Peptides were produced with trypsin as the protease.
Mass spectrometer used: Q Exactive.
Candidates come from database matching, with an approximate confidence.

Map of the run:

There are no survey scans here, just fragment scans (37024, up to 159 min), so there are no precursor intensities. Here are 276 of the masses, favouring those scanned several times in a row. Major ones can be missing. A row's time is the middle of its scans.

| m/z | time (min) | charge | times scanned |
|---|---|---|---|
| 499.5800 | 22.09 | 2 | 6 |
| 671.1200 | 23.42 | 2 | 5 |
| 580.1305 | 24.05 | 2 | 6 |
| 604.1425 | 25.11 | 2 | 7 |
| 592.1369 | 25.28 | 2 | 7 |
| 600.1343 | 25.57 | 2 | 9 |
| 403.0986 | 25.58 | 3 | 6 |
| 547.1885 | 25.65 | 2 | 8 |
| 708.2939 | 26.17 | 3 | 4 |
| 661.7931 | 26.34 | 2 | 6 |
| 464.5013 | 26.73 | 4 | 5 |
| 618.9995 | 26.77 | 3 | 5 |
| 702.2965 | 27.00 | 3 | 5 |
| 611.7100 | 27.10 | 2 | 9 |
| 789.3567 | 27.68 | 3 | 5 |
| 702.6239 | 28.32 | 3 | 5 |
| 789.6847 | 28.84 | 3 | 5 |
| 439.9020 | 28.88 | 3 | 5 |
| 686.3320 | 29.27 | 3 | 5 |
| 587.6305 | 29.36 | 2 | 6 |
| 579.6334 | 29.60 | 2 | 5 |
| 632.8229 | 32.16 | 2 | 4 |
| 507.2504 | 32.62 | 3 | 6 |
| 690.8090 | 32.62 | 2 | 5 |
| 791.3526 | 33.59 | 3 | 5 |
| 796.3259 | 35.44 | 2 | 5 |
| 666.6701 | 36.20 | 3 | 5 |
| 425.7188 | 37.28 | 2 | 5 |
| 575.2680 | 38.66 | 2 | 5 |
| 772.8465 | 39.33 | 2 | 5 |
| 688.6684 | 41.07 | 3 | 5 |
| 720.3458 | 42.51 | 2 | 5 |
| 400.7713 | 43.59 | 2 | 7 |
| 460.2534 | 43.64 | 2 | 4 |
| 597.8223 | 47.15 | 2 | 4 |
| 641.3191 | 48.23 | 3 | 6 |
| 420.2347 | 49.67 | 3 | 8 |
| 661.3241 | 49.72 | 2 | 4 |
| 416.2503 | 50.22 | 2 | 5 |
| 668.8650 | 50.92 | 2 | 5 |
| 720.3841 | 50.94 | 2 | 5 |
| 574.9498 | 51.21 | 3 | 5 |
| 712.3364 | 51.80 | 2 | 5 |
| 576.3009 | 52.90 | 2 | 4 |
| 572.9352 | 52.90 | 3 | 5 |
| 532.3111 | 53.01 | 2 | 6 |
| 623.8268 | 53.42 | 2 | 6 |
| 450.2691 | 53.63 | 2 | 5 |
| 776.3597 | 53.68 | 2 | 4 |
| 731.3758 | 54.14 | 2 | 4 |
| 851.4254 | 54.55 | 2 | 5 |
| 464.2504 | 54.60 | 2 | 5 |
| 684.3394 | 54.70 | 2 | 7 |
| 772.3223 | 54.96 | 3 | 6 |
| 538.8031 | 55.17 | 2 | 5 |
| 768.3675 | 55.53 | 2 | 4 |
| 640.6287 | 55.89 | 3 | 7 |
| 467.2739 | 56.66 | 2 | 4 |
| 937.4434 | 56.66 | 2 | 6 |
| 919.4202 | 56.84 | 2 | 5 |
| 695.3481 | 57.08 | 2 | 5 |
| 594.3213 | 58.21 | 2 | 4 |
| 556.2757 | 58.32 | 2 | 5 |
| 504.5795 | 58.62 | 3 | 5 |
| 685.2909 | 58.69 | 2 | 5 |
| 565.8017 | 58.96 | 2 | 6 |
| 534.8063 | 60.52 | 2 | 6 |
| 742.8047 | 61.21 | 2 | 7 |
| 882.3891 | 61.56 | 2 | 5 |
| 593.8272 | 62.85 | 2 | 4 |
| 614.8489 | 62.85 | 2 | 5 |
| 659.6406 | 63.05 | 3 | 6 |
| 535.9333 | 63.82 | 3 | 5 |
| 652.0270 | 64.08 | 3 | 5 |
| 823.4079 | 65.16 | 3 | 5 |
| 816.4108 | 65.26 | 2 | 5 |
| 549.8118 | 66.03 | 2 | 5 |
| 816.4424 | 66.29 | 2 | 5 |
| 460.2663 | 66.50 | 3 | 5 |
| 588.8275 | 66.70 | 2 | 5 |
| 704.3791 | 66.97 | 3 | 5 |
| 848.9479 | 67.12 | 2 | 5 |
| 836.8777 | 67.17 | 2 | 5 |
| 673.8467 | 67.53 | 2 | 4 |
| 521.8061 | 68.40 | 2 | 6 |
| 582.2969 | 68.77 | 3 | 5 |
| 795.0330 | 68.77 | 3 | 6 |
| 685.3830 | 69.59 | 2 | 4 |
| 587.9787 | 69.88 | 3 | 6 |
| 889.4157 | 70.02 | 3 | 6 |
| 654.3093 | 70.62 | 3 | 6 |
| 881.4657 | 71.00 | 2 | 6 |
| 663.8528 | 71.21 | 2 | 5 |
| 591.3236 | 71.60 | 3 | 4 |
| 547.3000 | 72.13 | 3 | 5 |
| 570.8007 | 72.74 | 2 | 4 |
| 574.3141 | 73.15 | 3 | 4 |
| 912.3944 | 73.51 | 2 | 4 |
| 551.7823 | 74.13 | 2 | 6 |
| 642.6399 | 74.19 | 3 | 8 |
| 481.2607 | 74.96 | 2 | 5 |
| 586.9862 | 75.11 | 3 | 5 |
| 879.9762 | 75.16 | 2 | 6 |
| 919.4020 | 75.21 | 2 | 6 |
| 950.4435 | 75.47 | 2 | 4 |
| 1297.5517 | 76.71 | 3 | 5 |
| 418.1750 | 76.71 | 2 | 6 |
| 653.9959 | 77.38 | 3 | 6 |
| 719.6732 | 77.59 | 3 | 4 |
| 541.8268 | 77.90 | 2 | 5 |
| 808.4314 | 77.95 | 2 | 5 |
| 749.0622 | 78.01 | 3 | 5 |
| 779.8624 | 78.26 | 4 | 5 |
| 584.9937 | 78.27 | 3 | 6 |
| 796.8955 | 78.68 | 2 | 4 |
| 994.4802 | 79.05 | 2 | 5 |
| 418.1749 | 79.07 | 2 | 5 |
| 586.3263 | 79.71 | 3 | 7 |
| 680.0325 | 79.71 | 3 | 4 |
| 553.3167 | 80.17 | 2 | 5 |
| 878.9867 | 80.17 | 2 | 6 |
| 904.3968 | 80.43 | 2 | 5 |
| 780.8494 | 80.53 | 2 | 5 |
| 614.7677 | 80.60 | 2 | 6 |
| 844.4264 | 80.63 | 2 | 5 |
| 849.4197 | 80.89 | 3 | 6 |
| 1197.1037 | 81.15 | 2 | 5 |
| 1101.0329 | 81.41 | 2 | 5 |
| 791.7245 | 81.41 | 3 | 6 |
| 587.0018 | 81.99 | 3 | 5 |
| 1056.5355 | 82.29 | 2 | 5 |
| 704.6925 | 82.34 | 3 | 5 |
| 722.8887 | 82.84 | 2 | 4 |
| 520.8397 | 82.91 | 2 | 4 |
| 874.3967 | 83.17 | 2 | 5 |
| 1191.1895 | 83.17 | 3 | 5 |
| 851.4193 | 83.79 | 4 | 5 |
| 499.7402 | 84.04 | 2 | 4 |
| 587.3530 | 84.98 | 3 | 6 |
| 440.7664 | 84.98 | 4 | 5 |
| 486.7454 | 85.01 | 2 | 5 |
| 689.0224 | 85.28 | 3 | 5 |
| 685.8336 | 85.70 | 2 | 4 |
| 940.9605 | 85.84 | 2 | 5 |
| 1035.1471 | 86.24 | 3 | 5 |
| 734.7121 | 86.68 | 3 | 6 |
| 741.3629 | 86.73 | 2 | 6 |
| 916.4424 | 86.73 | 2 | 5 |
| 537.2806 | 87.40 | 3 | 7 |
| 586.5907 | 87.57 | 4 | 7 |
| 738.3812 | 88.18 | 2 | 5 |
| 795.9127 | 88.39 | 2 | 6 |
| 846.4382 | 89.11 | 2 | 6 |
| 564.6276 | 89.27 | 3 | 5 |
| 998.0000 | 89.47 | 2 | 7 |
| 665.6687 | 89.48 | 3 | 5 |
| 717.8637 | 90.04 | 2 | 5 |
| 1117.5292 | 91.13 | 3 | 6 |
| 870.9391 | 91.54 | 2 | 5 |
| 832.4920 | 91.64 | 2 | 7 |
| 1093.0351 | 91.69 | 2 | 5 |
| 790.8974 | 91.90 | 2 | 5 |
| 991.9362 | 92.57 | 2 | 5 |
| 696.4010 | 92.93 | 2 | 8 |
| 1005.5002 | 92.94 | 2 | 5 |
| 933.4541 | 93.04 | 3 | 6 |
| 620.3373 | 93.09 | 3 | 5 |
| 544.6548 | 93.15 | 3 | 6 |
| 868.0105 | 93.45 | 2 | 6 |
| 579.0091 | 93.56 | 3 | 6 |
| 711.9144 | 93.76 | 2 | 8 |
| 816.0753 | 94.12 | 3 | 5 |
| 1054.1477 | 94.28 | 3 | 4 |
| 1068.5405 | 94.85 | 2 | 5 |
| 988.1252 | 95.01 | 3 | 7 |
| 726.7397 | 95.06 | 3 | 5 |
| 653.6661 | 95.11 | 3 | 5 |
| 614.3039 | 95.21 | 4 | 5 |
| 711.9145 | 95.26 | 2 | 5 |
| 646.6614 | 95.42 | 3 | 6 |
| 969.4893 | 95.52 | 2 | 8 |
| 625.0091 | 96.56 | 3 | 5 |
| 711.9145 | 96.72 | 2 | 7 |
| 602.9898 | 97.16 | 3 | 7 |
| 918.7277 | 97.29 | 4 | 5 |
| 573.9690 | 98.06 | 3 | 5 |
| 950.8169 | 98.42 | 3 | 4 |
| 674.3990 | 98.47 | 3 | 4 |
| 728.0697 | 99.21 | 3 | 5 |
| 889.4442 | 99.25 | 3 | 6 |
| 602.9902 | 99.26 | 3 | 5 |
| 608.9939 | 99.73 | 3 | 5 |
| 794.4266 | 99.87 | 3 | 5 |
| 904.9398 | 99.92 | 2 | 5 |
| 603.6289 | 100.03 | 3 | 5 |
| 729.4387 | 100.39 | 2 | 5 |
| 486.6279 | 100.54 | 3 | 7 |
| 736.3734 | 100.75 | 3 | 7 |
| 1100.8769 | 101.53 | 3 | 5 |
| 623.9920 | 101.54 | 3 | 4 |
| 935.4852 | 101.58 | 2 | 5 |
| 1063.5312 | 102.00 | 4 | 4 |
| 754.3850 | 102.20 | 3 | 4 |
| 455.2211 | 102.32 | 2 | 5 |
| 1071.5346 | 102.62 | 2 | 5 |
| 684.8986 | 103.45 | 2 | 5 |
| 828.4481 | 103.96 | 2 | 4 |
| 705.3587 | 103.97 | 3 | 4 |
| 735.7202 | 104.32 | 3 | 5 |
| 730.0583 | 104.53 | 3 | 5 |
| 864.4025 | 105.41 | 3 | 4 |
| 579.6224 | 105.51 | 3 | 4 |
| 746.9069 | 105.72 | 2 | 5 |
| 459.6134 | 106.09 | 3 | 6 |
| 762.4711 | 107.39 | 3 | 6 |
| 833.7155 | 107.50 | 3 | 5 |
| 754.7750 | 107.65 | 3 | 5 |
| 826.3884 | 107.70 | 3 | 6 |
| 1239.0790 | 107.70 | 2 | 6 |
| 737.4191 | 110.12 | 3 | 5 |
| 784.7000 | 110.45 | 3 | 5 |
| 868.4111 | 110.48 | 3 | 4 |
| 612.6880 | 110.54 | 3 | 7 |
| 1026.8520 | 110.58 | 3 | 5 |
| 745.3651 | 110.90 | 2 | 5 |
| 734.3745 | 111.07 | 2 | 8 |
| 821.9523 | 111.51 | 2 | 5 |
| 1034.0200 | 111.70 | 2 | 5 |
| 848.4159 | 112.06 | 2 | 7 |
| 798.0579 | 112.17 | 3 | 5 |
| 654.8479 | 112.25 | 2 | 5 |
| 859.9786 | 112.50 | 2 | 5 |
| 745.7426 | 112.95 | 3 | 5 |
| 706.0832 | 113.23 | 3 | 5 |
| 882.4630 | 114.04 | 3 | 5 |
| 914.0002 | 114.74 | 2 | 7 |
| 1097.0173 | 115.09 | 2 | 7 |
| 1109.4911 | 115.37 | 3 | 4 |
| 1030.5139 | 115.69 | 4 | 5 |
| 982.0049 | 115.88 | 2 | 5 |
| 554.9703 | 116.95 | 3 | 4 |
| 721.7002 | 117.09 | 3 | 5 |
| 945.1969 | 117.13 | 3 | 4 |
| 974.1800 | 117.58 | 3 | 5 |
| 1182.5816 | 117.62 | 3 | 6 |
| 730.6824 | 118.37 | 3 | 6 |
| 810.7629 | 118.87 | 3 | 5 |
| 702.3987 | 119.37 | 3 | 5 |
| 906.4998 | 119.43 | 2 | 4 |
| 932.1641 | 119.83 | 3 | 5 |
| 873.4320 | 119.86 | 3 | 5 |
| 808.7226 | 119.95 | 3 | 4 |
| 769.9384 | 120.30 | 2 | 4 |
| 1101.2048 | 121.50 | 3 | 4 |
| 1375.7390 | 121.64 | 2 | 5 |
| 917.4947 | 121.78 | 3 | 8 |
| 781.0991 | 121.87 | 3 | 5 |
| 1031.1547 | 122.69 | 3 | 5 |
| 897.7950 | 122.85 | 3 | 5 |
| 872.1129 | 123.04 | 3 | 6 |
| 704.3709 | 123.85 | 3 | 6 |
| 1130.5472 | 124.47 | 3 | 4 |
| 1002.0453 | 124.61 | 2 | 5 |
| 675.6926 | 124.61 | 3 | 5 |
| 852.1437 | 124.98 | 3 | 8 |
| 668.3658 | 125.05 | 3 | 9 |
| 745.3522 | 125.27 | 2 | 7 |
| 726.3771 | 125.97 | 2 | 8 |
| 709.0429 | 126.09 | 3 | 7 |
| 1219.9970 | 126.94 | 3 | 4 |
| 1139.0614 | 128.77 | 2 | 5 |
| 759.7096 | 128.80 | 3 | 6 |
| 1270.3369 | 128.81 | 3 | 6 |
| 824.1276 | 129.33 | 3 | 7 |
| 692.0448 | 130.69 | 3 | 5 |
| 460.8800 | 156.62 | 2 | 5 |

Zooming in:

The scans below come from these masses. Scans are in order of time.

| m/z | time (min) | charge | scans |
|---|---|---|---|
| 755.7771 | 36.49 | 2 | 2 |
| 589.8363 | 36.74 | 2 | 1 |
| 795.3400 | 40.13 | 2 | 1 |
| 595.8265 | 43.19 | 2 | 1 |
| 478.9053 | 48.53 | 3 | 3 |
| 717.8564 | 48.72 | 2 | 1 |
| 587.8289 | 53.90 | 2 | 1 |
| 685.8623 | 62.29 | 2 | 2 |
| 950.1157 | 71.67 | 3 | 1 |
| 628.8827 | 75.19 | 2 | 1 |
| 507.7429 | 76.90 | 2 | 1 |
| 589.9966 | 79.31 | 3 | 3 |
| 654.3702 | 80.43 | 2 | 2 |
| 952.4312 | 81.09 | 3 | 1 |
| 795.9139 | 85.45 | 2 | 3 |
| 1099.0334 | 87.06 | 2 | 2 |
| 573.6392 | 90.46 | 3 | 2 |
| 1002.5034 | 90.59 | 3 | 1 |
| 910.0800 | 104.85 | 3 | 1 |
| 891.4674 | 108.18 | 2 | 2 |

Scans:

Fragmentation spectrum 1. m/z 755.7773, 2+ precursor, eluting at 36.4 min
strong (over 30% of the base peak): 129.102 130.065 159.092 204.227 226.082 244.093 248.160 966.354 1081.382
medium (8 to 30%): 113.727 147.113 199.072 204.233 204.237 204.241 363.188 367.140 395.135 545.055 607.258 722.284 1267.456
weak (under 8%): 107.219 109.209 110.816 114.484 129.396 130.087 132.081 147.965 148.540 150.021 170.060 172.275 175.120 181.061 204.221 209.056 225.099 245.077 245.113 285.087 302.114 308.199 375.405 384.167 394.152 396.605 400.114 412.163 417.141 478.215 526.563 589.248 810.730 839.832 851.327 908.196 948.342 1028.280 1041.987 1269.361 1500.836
Assigned peaks: y1 +K 147.113, y2 +T 248.160, y3 +D 363.188, y4 +D 478.215, y5 +E 607.258, y6 +D 722.284, y7 +E 851.327, y8 +D 966.354, y9 +D 1081.382, y10 +W 1267.456, b2 +EN 244.093, y1-H2O 129.102, y1-NH3 130.087, y5-H2O 589.248, y8-H2O 948.342, b2-H2O 226.082, b3-H2O 412.163, internal DE 245.077, internal WD 302.114, internal WDD 417.141, imm(W) 159.092
Putative peptide: ENWDDEDEDDTK (prob. 99%)

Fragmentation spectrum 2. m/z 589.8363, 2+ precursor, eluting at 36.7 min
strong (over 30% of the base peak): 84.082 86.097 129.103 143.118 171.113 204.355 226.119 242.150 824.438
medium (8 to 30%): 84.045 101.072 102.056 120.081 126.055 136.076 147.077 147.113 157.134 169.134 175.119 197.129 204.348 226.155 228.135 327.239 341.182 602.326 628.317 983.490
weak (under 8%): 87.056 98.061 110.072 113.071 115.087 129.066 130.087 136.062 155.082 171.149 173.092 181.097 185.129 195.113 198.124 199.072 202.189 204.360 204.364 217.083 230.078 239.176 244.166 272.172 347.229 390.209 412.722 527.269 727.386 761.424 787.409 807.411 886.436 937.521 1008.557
Assigned peaks: y1 +R 175.119, y3 +NT 390.209, y4 +H 527.269, y5 +T 628.317, y6 +V 727.386, y7 +P 824.438, y7(2+) 412.722, y8 +L 937.521, y9 +A 1008.557, b2 +AV 171.113, b3 +A 242.150, y7-NH3 807.411, a2 143.118, internal AL-CO 157.134, internal PV-CO 169.134, internal AL 185.129, internal PV 197.129, imm(L/I) 86.097, imm(N) 87.056, imm(H) 110.072
Putative peptide: AVALPVTHNTR (prob. 99%)

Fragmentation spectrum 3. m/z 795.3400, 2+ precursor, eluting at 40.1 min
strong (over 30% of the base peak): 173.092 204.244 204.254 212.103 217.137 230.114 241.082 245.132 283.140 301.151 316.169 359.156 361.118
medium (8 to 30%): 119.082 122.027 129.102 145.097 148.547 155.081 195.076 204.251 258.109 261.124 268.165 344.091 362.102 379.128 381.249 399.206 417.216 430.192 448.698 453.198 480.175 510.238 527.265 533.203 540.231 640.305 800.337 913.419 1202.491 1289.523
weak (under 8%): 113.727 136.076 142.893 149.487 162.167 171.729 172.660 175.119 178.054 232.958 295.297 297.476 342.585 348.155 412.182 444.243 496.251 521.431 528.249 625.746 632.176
Assigned peaks: y1 +R 175.119, y4 +GYT 496.251, y6 +GS 640.305, y7 +C(+57.02) 800.337, y8 +L 913.419, y10 +C(+57.02)E 1202.491, y11 +S 1289.523, b2 +AT 173.092, b3 +G 230.114, b4 +A 301.151, y8-NH3(2+) 448.698, b2-H2O 155.081, b3-H2O 212.103, b4-H2O 283.140, a2 145.097, imm(Y) 136.076
Putative peptide: ATGASC(+57.02)ELC(+57.02)GSGYTR (prob. 99%)

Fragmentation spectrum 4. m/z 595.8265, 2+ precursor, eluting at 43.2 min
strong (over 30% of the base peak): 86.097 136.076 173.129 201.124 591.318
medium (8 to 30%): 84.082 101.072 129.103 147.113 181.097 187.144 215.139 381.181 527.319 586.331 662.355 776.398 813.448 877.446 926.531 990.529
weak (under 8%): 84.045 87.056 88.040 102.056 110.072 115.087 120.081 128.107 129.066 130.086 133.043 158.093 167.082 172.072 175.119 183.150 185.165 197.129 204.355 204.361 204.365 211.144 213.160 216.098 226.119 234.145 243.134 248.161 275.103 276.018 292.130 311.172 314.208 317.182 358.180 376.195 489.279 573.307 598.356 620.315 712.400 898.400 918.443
Assigned peaks: y1 +K 147.113, y2 +S 234.145, y3 +M(+15.99) 381.181, y5 +PI 591.318, y6 +A 662.355, y7 +N 776.398, y8 +T 877.446, y9 +L 990.529, b2 +TV 201.124, b3 +L 314.208, y1-H2O 129.103, y1-NH3 130.086, y3-CH4SO 317.182, y5-CH4SO 527.319, y5-H2O 573.307, y6-CH4SO 598.356, y7-CH4SO 712.400, y8-CH4SO 813.448, y9-CH4SO 926.531, a2 173.129, internal PI-CO 183.150, internal VL-CO 185.165, internal LT-CO 187.144, internal LT-H2O 197.129, internal PI 211.144, internal VL 213.160, internal LT 215.139, internal TN 216.098, internal PIM(+15.99) 358.180, imm(K-NH3) 84.082, imm(L/I) 86.097, imm(N) 87.056
Putative peptide: TVLTNAPIM(+15.99)SK (prob. 99%)

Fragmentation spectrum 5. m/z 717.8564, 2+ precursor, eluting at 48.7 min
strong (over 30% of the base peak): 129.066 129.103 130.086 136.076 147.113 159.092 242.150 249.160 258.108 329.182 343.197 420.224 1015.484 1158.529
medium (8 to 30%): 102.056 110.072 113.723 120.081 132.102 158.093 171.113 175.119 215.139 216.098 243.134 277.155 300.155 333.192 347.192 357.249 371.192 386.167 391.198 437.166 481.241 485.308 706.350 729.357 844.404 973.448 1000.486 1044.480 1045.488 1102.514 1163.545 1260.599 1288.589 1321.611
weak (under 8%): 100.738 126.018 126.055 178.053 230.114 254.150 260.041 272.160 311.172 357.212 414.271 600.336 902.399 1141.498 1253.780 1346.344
Assigned peaks: y1 +K 147.113, y2 +W 333.192, y3 +S 420.224, y6 +PPD 729.357, y8 +DR 1000.486, y9 +Y 1163.545, y11 +GT 1321.611, b2 +IG 171.113, b3 +T 272.160, b6 +YDR 706.350, b9 +PPD 1015.484, b10 +S 1102.514, b11 +W 1288.589, y1-H2O 129.103, y1-NH3 130.086, b3-H2O 254.150, a11 1260.599, internal GTYD 437.166, imm(Y) 136.076, imm(W) 159.092
Putative peptide: IGTYDRPPDSWK (prob. 99%)

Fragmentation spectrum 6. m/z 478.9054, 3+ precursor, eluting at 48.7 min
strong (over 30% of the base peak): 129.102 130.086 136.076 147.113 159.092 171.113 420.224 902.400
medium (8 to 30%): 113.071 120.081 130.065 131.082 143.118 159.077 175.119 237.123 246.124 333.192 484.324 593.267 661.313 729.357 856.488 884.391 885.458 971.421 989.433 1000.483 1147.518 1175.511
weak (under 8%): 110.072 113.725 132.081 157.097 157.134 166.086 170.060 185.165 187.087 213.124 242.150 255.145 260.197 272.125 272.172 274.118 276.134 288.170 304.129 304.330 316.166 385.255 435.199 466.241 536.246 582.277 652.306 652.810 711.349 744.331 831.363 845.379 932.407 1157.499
The same neutral mass as scan 5, in a different charge state and at about the same time. Shared peaks include that scan's b2, y1, y2, y3, y6 and y8.
Assigned peaks: y1 +K 147.113, y2 +W 333.192, y3 +S 420.224, y6 +PPD 729.357, y7 +R 885.458, y8 +D 1000.483, y9(2+) +Y 582.277, y11(2+) +GT 661.313, b2 +IG 171.113, y1-H2O 129.102, y1-NH3 130.086, y2-NH3 316.166, y6-H2O 711.349, y11-H2O(2+) 652.306, a2 143.118, internal GT-CO 131.082, internal GT 159.077, internal SW-CO 246.124, internal SW 274.118, internal YDR 435.199, internal DRPP 466.241, internal TYDR 536.246, imm(Y) 136.076, imm(W) 159.092, y11-H2O(2+) M+1 652.810
Putative peptide: IGTYDRPPDSWK (prob. 99%)

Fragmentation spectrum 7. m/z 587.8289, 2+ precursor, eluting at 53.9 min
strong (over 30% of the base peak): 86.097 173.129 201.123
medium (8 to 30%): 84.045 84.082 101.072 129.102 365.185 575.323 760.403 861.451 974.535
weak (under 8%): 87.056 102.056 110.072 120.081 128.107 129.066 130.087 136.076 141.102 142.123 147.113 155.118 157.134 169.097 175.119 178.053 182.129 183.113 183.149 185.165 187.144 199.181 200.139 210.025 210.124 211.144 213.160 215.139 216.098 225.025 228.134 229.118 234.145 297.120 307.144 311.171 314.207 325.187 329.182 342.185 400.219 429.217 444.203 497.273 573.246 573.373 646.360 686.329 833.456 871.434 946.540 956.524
Relative to scan 4, this peptide measures about 16.00 Da lighter. Recurring here: scan 4's b2, b3, y1 and y2. Moved by the same mass: scan 4's y3 to 365.185, y5 to 575.323, y6 to 646.360, y7 to 760.403, y8 to 861.451.
Assigned peaks: y1 +K 147.113, y2 +S 234.145, y3 +M 365.185, y5 +PI 575.323, y6 +A 646.360, y7 +N 760.403, y8 +T 861.451, y9 +L 974.535, b2 +TV 201.123, b3 +L 314.207, y1-H2O 129.102, y1-NH3 130.087, y9-H2O 956.524, b2-H2O 183.113, a2 173.129, internal AP-CO 141.102, internal AP 169.097, internal PI-CO 183.149, internal VL-CO 185.165, internal LT-CO 187.144, internal PI 211.144, internal VL 213.160, internal LT 215.139, internal TN 216.098, internal LTN-H2O 311.171, internal LTN 329.182, internal PIM 342.185, internal LTNA 400.219, internal PIMS 429.217, imm(K-NH3) 84.082, imm(L/I) 86.097, imm(N) 87.056
Putative peptide: TVLTNAPIMSK (prob. 99%)

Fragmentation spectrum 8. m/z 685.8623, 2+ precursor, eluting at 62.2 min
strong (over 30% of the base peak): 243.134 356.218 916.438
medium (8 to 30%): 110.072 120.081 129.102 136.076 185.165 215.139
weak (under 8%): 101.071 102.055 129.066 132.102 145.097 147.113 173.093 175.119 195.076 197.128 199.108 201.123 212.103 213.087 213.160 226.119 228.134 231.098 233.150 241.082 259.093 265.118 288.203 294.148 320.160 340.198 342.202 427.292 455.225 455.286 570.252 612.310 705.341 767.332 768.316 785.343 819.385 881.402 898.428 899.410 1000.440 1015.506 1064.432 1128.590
Assigned peaks: y1 +L 132.102, y2 +T 233.150, y6 705.341, y7 +N 819.385, y8 +P 916.438, y9 +V 1015.506, y10 +L 1128.590, b2 +IE 243.134, b3 +L 356.218, b4 +V 455.286, y8-H2O 898.428, y8-NH3 899.410, a2 215.139, a4 427.292, internal LV-CO 185.165, internal VP 197.128, internal PN 212.103, internal LV 213.160, internal PNK 340.198, internal ELV 342.202, internal PNKD 455.225, internal PNKDD 570.252, imm(E) 102.055
Putative peptide: IELVPNKDDNTL (prob. 99%)

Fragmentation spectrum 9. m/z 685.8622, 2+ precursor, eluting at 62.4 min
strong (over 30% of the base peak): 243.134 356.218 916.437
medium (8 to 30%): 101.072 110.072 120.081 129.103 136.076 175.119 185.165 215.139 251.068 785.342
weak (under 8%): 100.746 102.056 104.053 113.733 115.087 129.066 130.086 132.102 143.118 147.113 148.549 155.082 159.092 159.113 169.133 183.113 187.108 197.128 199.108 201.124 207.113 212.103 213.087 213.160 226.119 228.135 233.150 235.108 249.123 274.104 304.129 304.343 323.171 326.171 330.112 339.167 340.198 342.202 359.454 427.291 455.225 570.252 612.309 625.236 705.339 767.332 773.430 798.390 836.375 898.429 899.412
Same precursor as scan 8 and at about the same time. Recurring here: scan 8's b2, b3, y1, y2, y6 and y8.
Assigned peaks: y1 +L 132.102, y2 +T 233.150, y6 705.339, y8 +PN 916.437, b2 +IE 243.134, b3 +L 356.218, y8-H2O 898.429, y8-NH3 899.412, a2 215.139, internal VP-CO 169.133, internal LV-CO 185.165, internal VP 197.128, internal PN 212.103, internal LV 213.160, internal PNK 340.198, internal ELV 342.202, internal PNKD 455.225, internal PNKDD 570.252, imm(E) 102.056
Putative peptide: IELVPNKDDNTL (prob. 99%)

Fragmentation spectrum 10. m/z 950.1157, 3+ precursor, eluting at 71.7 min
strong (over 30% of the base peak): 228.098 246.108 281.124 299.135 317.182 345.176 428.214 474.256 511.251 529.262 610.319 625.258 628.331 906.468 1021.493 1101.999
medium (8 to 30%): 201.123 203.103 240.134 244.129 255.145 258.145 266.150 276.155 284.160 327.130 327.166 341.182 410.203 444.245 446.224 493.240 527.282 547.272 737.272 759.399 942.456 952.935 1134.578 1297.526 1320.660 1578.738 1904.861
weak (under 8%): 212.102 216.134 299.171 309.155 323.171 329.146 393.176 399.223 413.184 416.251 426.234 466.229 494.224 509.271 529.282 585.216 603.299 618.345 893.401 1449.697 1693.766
Assigned peaks: y2 +EK 276.155, y4 +PT 474.256, y5 +E 603.299, y6 +R 759.399, y7 +F 906.468, y8 +D 1021.493, y8(2+) 511.251, y9 +I 1134.578, y10 +W 1320.660, y11 +E 1449.697, y12 +E 1578.738, y13 +D 1693.766, y15 +PN 1904.861, y15(2+) 952.935, y18(2+) +PSN 1101.999, b3 +TSG 246.108, b4 +V 345.176, b5 +T 446.224, b6 +T 547.272, y2-H2O 258.145, b3-H2O 228.098, b4-H2O 327.166, b5-H2O 428.214, b6-H2O 529.262, b7-H2O 628.331, a4 317.182, internal VT 201.123, internal TT 203.103, internal NP 212.102, internal SGV 244.129, internal VPS-H2O 266.150, internal PSN-H2O 281.124, internal VPS 284.160, internal PSN 299.135, internal PND 327.130, internal TTVP 399.223, internal PNDEE 585.216, internal PSNPND 625.258
Putative peptide: TSGVTTVPSNPNDEEWIDFREPTEK (prob. 99%)

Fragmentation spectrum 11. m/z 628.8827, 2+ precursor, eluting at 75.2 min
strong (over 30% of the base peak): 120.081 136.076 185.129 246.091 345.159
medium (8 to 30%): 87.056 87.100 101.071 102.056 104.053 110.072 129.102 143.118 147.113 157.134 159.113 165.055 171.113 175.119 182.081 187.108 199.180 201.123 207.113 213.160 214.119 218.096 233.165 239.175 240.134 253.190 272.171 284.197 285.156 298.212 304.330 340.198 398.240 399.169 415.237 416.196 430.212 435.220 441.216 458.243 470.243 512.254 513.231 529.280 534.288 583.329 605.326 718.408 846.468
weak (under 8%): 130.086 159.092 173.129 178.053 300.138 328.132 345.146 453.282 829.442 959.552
Assigned peaks: y1 +K 147.113, y4 +SSN 435.220, y5 +V 534.288, y6 +A 605.326, y7 +L 718.408, y8 +Q 846.468, y9 +I 959.552, b2 +IA 185.129, b3 +L 298.212, y1-H2O 129.102, y1-NH3 130.086, y8-NH3 829.442, a2 157.134, internal LAV 284.197, imm(N) 87.056, imm(Q) 101.071
Putative peptide: IALIQLAVSSNK (prob. 99%)

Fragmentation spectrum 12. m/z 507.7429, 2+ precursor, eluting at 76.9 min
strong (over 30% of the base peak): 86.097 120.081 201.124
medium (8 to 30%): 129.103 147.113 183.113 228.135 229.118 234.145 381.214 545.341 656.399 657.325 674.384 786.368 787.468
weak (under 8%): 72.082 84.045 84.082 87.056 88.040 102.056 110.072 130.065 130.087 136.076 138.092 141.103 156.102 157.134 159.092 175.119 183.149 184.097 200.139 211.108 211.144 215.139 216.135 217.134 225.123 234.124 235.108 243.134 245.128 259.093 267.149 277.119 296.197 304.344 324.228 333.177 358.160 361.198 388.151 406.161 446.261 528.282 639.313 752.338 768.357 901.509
Assigned peaks: y1 +K 147.113, y2 +S 234.145, y3 +F 381.214, y4 +F 528.282, y5 +E 657.325, y6 +E 786.368, b2 +DL 229.118, b3 +E 358.160, y1-H2O 129.103, y1-NH3 130.087, y2-H2O 216.135, y5-H2O 639.313, y6-H2O 768.357, b2-H2O 211.108, a1 88.040, a2 201.124, internal LE-CO 215.139, internal LE-H2O 225.123, internal FS 235.108, internal LE 243.134, internal EE 259.093, internal EF 277.119, internal EEF-H2O 388.151, internal EEF 406.161, imm(E-H2O) 84.045, imm(K-NH3) 84.082, imm(L/I) 86.097, imm(E) 102.056, imm(F) 120.081
Putative peptide: DLEEFFSK (prob. 99%)

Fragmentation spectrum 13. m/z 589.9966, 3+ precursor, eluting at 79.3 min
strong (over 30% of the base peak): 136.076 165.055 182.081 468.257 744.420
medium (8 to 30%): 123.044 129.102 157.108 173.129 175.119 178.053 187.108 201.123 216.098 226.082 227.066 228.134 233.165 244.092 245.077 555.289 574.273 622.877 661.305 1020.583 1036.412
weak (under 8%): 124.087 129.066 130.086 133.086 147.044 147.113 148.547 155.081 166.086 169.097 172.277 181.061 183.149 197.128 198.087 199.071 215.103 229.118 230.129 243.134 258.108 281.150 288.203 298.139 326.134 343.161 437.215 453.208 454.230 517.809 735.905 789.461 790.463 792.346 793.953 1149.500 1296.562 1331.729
Assigned peaks: y1 +Y 182.081, y2 +V 281.150, b4 468.257, b5 +S 555.289, b9(2+) 517.809, b11(2+) +PL 622.877, b13(2+) +QD 744.420, b14(2+) +V 793.953, b13-NH3(2+) 735.905, internal VD-CO 187.108, internal PV 197.128, internal VD 215.103, internal QD-CO 216.098, internal QD 244.092, internal QDV 343.161, internal PLQD 454.230, imm(Y) 136.076
Putative peptide: RPVDSPLRLPLQDVY (prob. 90%)

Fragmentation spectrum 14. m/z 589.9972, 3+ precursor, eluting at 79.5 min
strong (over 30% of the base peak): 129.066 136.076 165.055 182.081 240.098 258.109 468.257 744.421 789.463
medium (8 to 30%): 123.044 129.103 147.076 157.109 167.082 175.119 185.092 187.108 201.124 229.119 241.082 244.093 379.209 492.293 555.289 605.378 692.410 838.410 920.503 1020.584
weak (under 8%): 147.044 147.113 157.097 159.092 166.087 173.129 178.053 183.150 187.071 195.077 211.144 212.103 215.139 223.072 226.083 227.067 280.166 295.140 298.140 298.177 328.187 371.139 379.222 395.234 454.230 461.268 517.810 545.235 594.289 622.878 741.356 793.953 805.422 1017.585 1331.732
Same precursor as scan 13 and at about the same time. Shared peaks include that scan's b4, b5, b9(2+), b11(2+), b13(2+), b14(2+) and y1.
Assigned peaks: y1 +Y 182.081, b4 468.257, b5 +S 555.289, b8(2+) +PLR 461.268, b9(2+) +L 517.810, b11(2+) +PL 622.878, b13(2+) +QD 744.421, b14(2+) +V 793.953, b9-NH3 1017.585, internal SPL-H2O 280.166, internal SPL 298.177, internal PLQD 454.230, imm(Y) 136.076
Putative peptide: RPVDSPLRLPLQDVY (prob. 99%)

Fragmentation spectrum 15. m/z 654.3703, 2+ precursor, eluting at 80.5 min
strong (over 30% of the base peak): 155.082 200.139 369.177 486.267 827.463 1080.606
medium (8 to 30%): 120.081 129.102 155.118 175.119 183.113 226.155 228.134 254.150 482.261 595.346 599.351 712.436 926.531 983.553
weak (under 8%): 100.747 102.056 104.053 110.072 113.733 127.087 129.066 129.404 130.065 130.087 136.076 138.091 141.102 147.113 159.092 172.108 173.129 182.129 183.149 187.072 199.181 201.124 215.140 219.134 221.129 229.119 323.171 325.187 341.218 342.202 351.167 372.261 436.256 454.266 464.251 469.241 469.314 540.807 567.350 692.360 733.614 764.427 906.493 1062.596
Assigned peaks: y1 +R 175.119, y4 +PVD 486.267, y5 +L 599.351, y6 +L 712.436, y7 +D 827.463, y8 +V 926.531, y9 +G 983.553, y10 +P 1080.606, y10(2+) 540.807, b2 +NL 228.134, b3 +P 325.187, y4-NH3 469.241, y10-H2O 1062.596, b5-NH3 464.251, b7-NH3 692.360, a2 200.139, internal PG-CO 127.087, internal PG 155.082, internal DL-CO 201.124, internal DL 229.119, internal PGV 254.150, internal DLL 342.202, internal PGVD 369.177, internal PGVDL 482.261, internal PGVDLL 595.346
Putative peptide: NLPGVDLLPVDR (prob. 99%)

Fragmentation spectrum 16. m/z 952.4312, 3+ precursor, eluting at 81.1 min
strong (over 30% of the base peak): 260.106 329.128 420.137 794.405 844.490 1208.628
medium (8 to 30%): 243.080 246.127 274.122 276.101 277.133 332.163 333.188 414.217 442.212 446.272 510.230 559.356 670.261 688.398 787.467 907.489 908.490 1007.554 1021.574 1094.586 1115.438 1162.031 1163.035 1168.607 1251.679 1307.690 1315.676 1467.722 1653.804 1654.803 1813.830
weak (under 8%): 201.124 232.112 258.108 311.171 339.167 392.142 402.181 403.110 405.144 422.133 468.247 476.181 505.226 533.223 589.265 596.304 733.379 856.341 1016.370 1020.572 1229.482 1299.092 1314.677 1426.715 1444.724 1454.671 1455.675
Assigned peaks: y3 +GTR 333.188, y4 +L 446.272, y5 +L 559.356, y6 +E 688.398, y7 +V 787.467, y8 +G 844.490, y9 +Y 1007.554, y10 +S 1094.586, y11 +N 1208.628, y12 +V 1307.690, y13 +C(+57.02) 1467.722, y14 +W 1653.804, y15 +C(+57.02) 1813.830, y20(2+) 1162.031, b2 +MQ 260.106, b3 +C(+57.02) 420.137, b4 +L 533.223, y11-NH3(2+) 596.304, b2-NH3 243.080, b3-NH3 403.110, a2 232.112, a3 392.142, a4 505.226, internal C(+57.02)L-CO 246.127, internal C(+57.02)L 274.122, internal QC(+57.02)L 402.181, internal PSTSH 510.230, internal PSTSHC(+57.02) 670.261, y14 M+1 1654.803
Putative peptide: MQC(+57.02)LPSTSHC(+57.02)WC(+57.02)VNSYGVELLGTR (prob. 99%)
Probably mixed in: LAM(+15.99)QEFM(+15.99)LLPTGASSFK, charge 2, m/z 951.97; its peaks: b3 332.163, y4 468.247, b5 589.265, y8 794.405, y9 907.489, y10 1020.572, y12 1314.677

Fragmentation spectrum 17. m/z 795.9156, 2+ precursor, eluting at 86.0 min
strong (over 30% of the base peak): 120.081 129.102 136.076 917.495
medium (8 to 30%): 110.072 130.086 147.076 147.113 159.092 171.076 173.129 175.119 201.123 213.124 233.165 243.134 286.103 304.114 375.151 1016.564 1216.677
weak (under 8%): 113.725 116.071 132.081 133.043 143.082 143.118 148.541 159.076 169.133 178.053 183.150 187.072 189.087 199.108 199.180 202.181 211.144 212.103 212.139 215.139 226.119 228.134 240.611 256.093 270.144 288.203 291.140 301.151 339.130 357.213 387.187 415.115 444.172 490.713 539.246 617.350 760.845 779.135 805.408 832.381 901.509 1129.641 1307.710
Assigned peaks: y1 +K 147.113, y5 617.350, y8 +SNV 917.495, y9 +V 1016.564, y10 +L 1129.641, y11 +S 1216.677, b2 +ST 189.087, b3 +D 304.114, b4 +A 375.151, y1-H2O 129.102, y1-NH3 130.086, y3-H2O 357.213, b2-H2O 171.076, b3-H2O 286.103, b5-H2O 444.172, internal VSN 301.151, internal DASL 387.187
Putative peptide: STDASLVSNVLEEVK (prob. 99%)

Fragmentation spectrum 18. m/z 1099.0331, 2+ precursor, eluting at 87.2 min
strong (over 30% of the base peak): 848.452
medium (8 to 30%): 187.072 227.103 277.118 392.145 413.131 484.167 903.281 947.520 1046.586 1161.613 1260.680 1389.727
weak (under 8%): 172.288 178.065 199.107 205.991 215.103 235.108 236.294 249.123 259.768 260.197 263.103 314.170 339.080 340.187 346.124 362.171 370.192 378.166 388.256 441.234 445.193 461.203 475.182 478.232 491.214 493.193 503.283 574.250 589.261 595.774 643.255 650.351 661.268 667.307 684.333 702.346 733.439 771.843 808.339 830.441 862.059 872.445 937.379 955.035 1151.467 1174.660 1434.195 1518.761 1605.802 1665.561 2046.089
Assigned peaks: y2 +LK 260.197, y3 +Q 388.256, y4 +D 503.283, y5 +F 650.351, y7 +PT 848.452, y8 +V 947.520, y9 +V 1046.586, y10 +D 1161.613, y11 +V 1260.680, y12 +E 1389.727, y13 +E 1518.761, y14 +S 1605.802, b2 +VD 215.103, b3 +F 362.171, b4 +E 491.214, b7 +TSE 808.339, b8 +E 937.379, b10 +VD 1151.467, y7-H2O 830.441, b5-H2O 574.250, internal PT 199.107, internal DF-CO 235.108, internal TF 249.123, internal DF 263.103, internal FE 277.118, internal VDV 314.170, internal SEE 346.124, internal FET 378.166, internal DFE 392.145, internal SEEV 445.193, internal PTFD 461.203, internal DFET 493.193, internal PTFDQ 589.261, internal PTFDQL 702.346
Putative peptide: VDFETSEEVDVVPTFDQLK (prob. 99%)

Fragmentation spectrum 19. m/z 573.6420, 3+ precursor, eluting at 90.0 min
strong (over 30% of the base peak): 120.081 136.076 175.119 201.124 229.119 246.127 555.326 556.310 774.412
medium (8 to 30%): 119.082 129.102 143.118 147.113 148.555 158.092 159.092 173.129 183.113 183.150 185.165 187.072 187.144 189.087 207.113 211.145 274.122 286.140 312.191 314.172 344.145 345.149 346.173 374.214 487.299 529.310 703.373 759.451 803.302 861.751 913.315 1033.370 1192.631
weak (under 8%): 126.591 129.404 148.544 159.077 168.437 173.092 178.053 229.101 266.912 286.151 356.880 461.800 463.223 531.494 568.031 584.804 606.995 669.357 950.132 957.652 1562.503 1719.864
Assigned peaks: y1 +R 175.119, y3 +AQ 374.214, y4 +L 487.299, y6 +SE 703.373, y7 +A 774.412, y11 1192.631, b2 +AD 187.072, b3 +V 286.140, b7 669.357, y1-NH3 158.092, y2-NH3 286.151, a2 159.077, internal ELA 314.172, imm(Y) 136.076
Putative peptide: ADVIQAAYLASELAQR (prob. 99%)

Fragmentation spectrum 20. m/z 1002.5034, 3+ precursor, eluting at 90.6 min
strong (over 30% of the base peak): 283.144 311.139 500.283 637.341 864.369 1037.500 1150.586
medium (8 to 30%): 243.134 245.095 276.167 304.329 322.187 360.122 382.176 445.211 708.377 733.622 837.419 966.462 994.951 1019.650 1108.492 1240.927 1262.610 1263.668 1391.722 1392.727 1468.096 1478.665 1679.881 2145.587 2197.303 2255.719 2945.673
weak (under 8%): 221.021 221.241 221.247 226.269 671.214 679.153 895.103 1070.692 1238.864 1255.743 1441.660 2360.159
Assigned peaks: y4 500.283, y5 +H 637.341, y6 +A 708.377, y7 +E 837.419, y8 +E 966.462, y9 +A 1037.500, y10 +L 1150.586, y11 +I 1263.668, y12 +Q 1391.722, b2 +YF 311.139, b3 +A 382.176, a2 283.144, y12 M+1 1392.727
Putative peptide: YFASSGTVTINADSTVQILAEEAHPLDR (prob. 90%)

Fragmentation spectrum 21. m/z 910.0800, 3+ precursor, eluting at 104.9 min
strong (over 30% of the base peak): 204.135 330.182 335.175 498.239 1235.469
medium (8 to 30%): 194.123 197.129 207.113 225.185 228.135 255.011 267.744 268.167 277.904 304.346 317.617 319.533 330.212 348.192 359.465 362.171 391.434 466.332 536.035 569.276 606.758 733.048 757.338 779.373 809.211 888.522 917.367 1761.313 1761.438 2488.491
Assigned peaks: y2 +GK 204.135, y3 +M 335.175, y4 +Y 498.239, y5 +A 569.276, y7 +GM 757.338, y8 +C(+57.02) 917.367, y11 +SC(+57.02)A 1235.469, b3 +LSF 348.192, b3-H2O 330.182, internal FVD 362.171
Putative peptide: LSFVDFATGSLGQGLSC(+57.02)AC(+57.02)GMAYMGK (prob. 90%)

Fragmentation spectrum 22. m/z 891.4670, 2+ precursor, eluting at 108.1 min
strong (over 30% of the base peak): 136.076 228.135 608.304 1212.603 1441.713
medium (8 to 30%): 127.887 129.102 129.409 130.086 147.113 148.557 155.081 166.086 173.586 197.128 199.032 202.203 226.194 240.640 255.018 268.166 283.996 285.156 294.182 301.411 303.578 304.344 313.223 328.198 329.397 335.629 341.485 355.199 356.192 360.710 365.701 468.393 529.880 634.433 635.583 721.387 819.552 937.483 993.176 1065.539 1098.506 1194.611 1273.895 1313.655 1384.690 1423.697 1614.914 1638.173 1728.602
Assigned peaks: y1 +K 147.113, y2 +F 294.182, y5 +GEQ 608.304, y6 +L 721.387, y8 +CL 937.483, y9 +Q 1065.539, y10 +F 1212.603, y11 +T 1313.655, y12 +A 1384.690, y13 +G 1441.713, b3 +GGL 228.135, y1-H2O 129.102, y1-NH3 130.086, y13-H2O 1423.697
Putative peptide: GGLLGATFQCLLGEQFK (prob. 99%)

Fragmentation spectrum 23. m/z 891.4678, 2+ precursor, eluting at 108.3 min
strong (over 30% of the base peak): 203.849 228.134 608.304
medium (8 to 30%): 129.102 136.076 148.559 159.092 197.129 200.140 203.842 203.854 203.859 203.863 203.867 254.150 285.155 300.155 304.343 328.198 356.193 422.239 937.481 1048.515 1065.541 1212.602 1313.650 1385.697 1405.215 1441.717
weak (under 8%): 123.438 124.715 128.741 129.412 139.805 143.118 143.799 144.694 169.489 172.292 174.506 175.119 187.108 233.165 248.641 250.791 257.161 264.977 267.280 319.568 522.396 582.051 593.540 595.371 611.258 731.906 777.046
The same precursor as scan 22 and at about the same time. The peaks in common include that scan's b3, y5, y8, y9, y10, y11 and y13.
Assigned peaks: y3 +QFK 422.239, y5 +GE 608.304, y8 +CLL 937.481, y9 +Q 1065.541, y10 +F 1212.602, y11 +T 1313.650, y13 +GA 1441.717, b3 +GGL 228.134, y1-H2O 129.102, y9-NH3 1048.515, a3 200.140, internal LGE 300.155
Putative peptide: GGLLGATFQCLLGEQFK (prob. 99%)

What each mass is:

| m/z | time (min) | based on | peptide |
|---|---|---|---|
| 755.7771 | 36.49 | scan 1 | ENWDDEDEDDTK |
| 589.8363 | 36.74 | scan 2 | AVALPVTHNTR |
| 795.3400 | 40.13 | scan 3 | ATGASC(+57.02)ELC(+57.02)GSGYTR |
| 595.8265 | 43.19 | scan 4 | TVLTNAPIM(+15.99)SK |
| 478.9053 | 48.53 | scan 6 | IGTYDRPPDSWK |
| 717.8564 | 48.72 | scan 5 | IGTYDRPPDSWK |
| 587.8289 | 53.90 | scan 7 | TVLTNAPIMSK |
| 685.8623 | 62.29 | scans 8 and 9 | IELVPNKDDNTL |
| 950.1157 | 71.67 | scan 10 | TSGVTTVPSNPNDEEWIDFREPTEK |
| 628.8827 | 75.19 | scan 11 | IALIQLAVSSNK |
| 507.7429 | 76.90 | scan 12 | DLEEFFSK |
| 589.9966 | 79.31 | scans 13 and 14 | RPVDSPLRLPLQDVY |
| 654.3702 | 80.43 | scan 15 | NLPGVDLLPVDR |
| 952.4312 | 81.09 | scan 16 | MQC(+57.02)LPSTSHC(+57.02)WC(+57.02)VNSYGVELLGTR |
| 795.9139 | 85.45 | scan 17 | STDASLVSNVLEEVK |
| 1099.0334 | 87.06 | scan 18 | VDFETSEEVDVVPTFDQLK |
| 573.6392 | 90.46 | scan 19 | ADVIQAAYLASELAQR |
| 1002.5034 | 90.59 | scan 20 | YFASSGTVTINADSTVQILAEEAHPLDR |
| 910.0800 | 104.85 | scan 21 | LSFVDFATGSLGQGLSC(+57.02)AC(+57.02)GMAYMGK |
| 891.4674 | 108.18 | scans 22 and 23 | GGLLGATFQCLLGEQFK |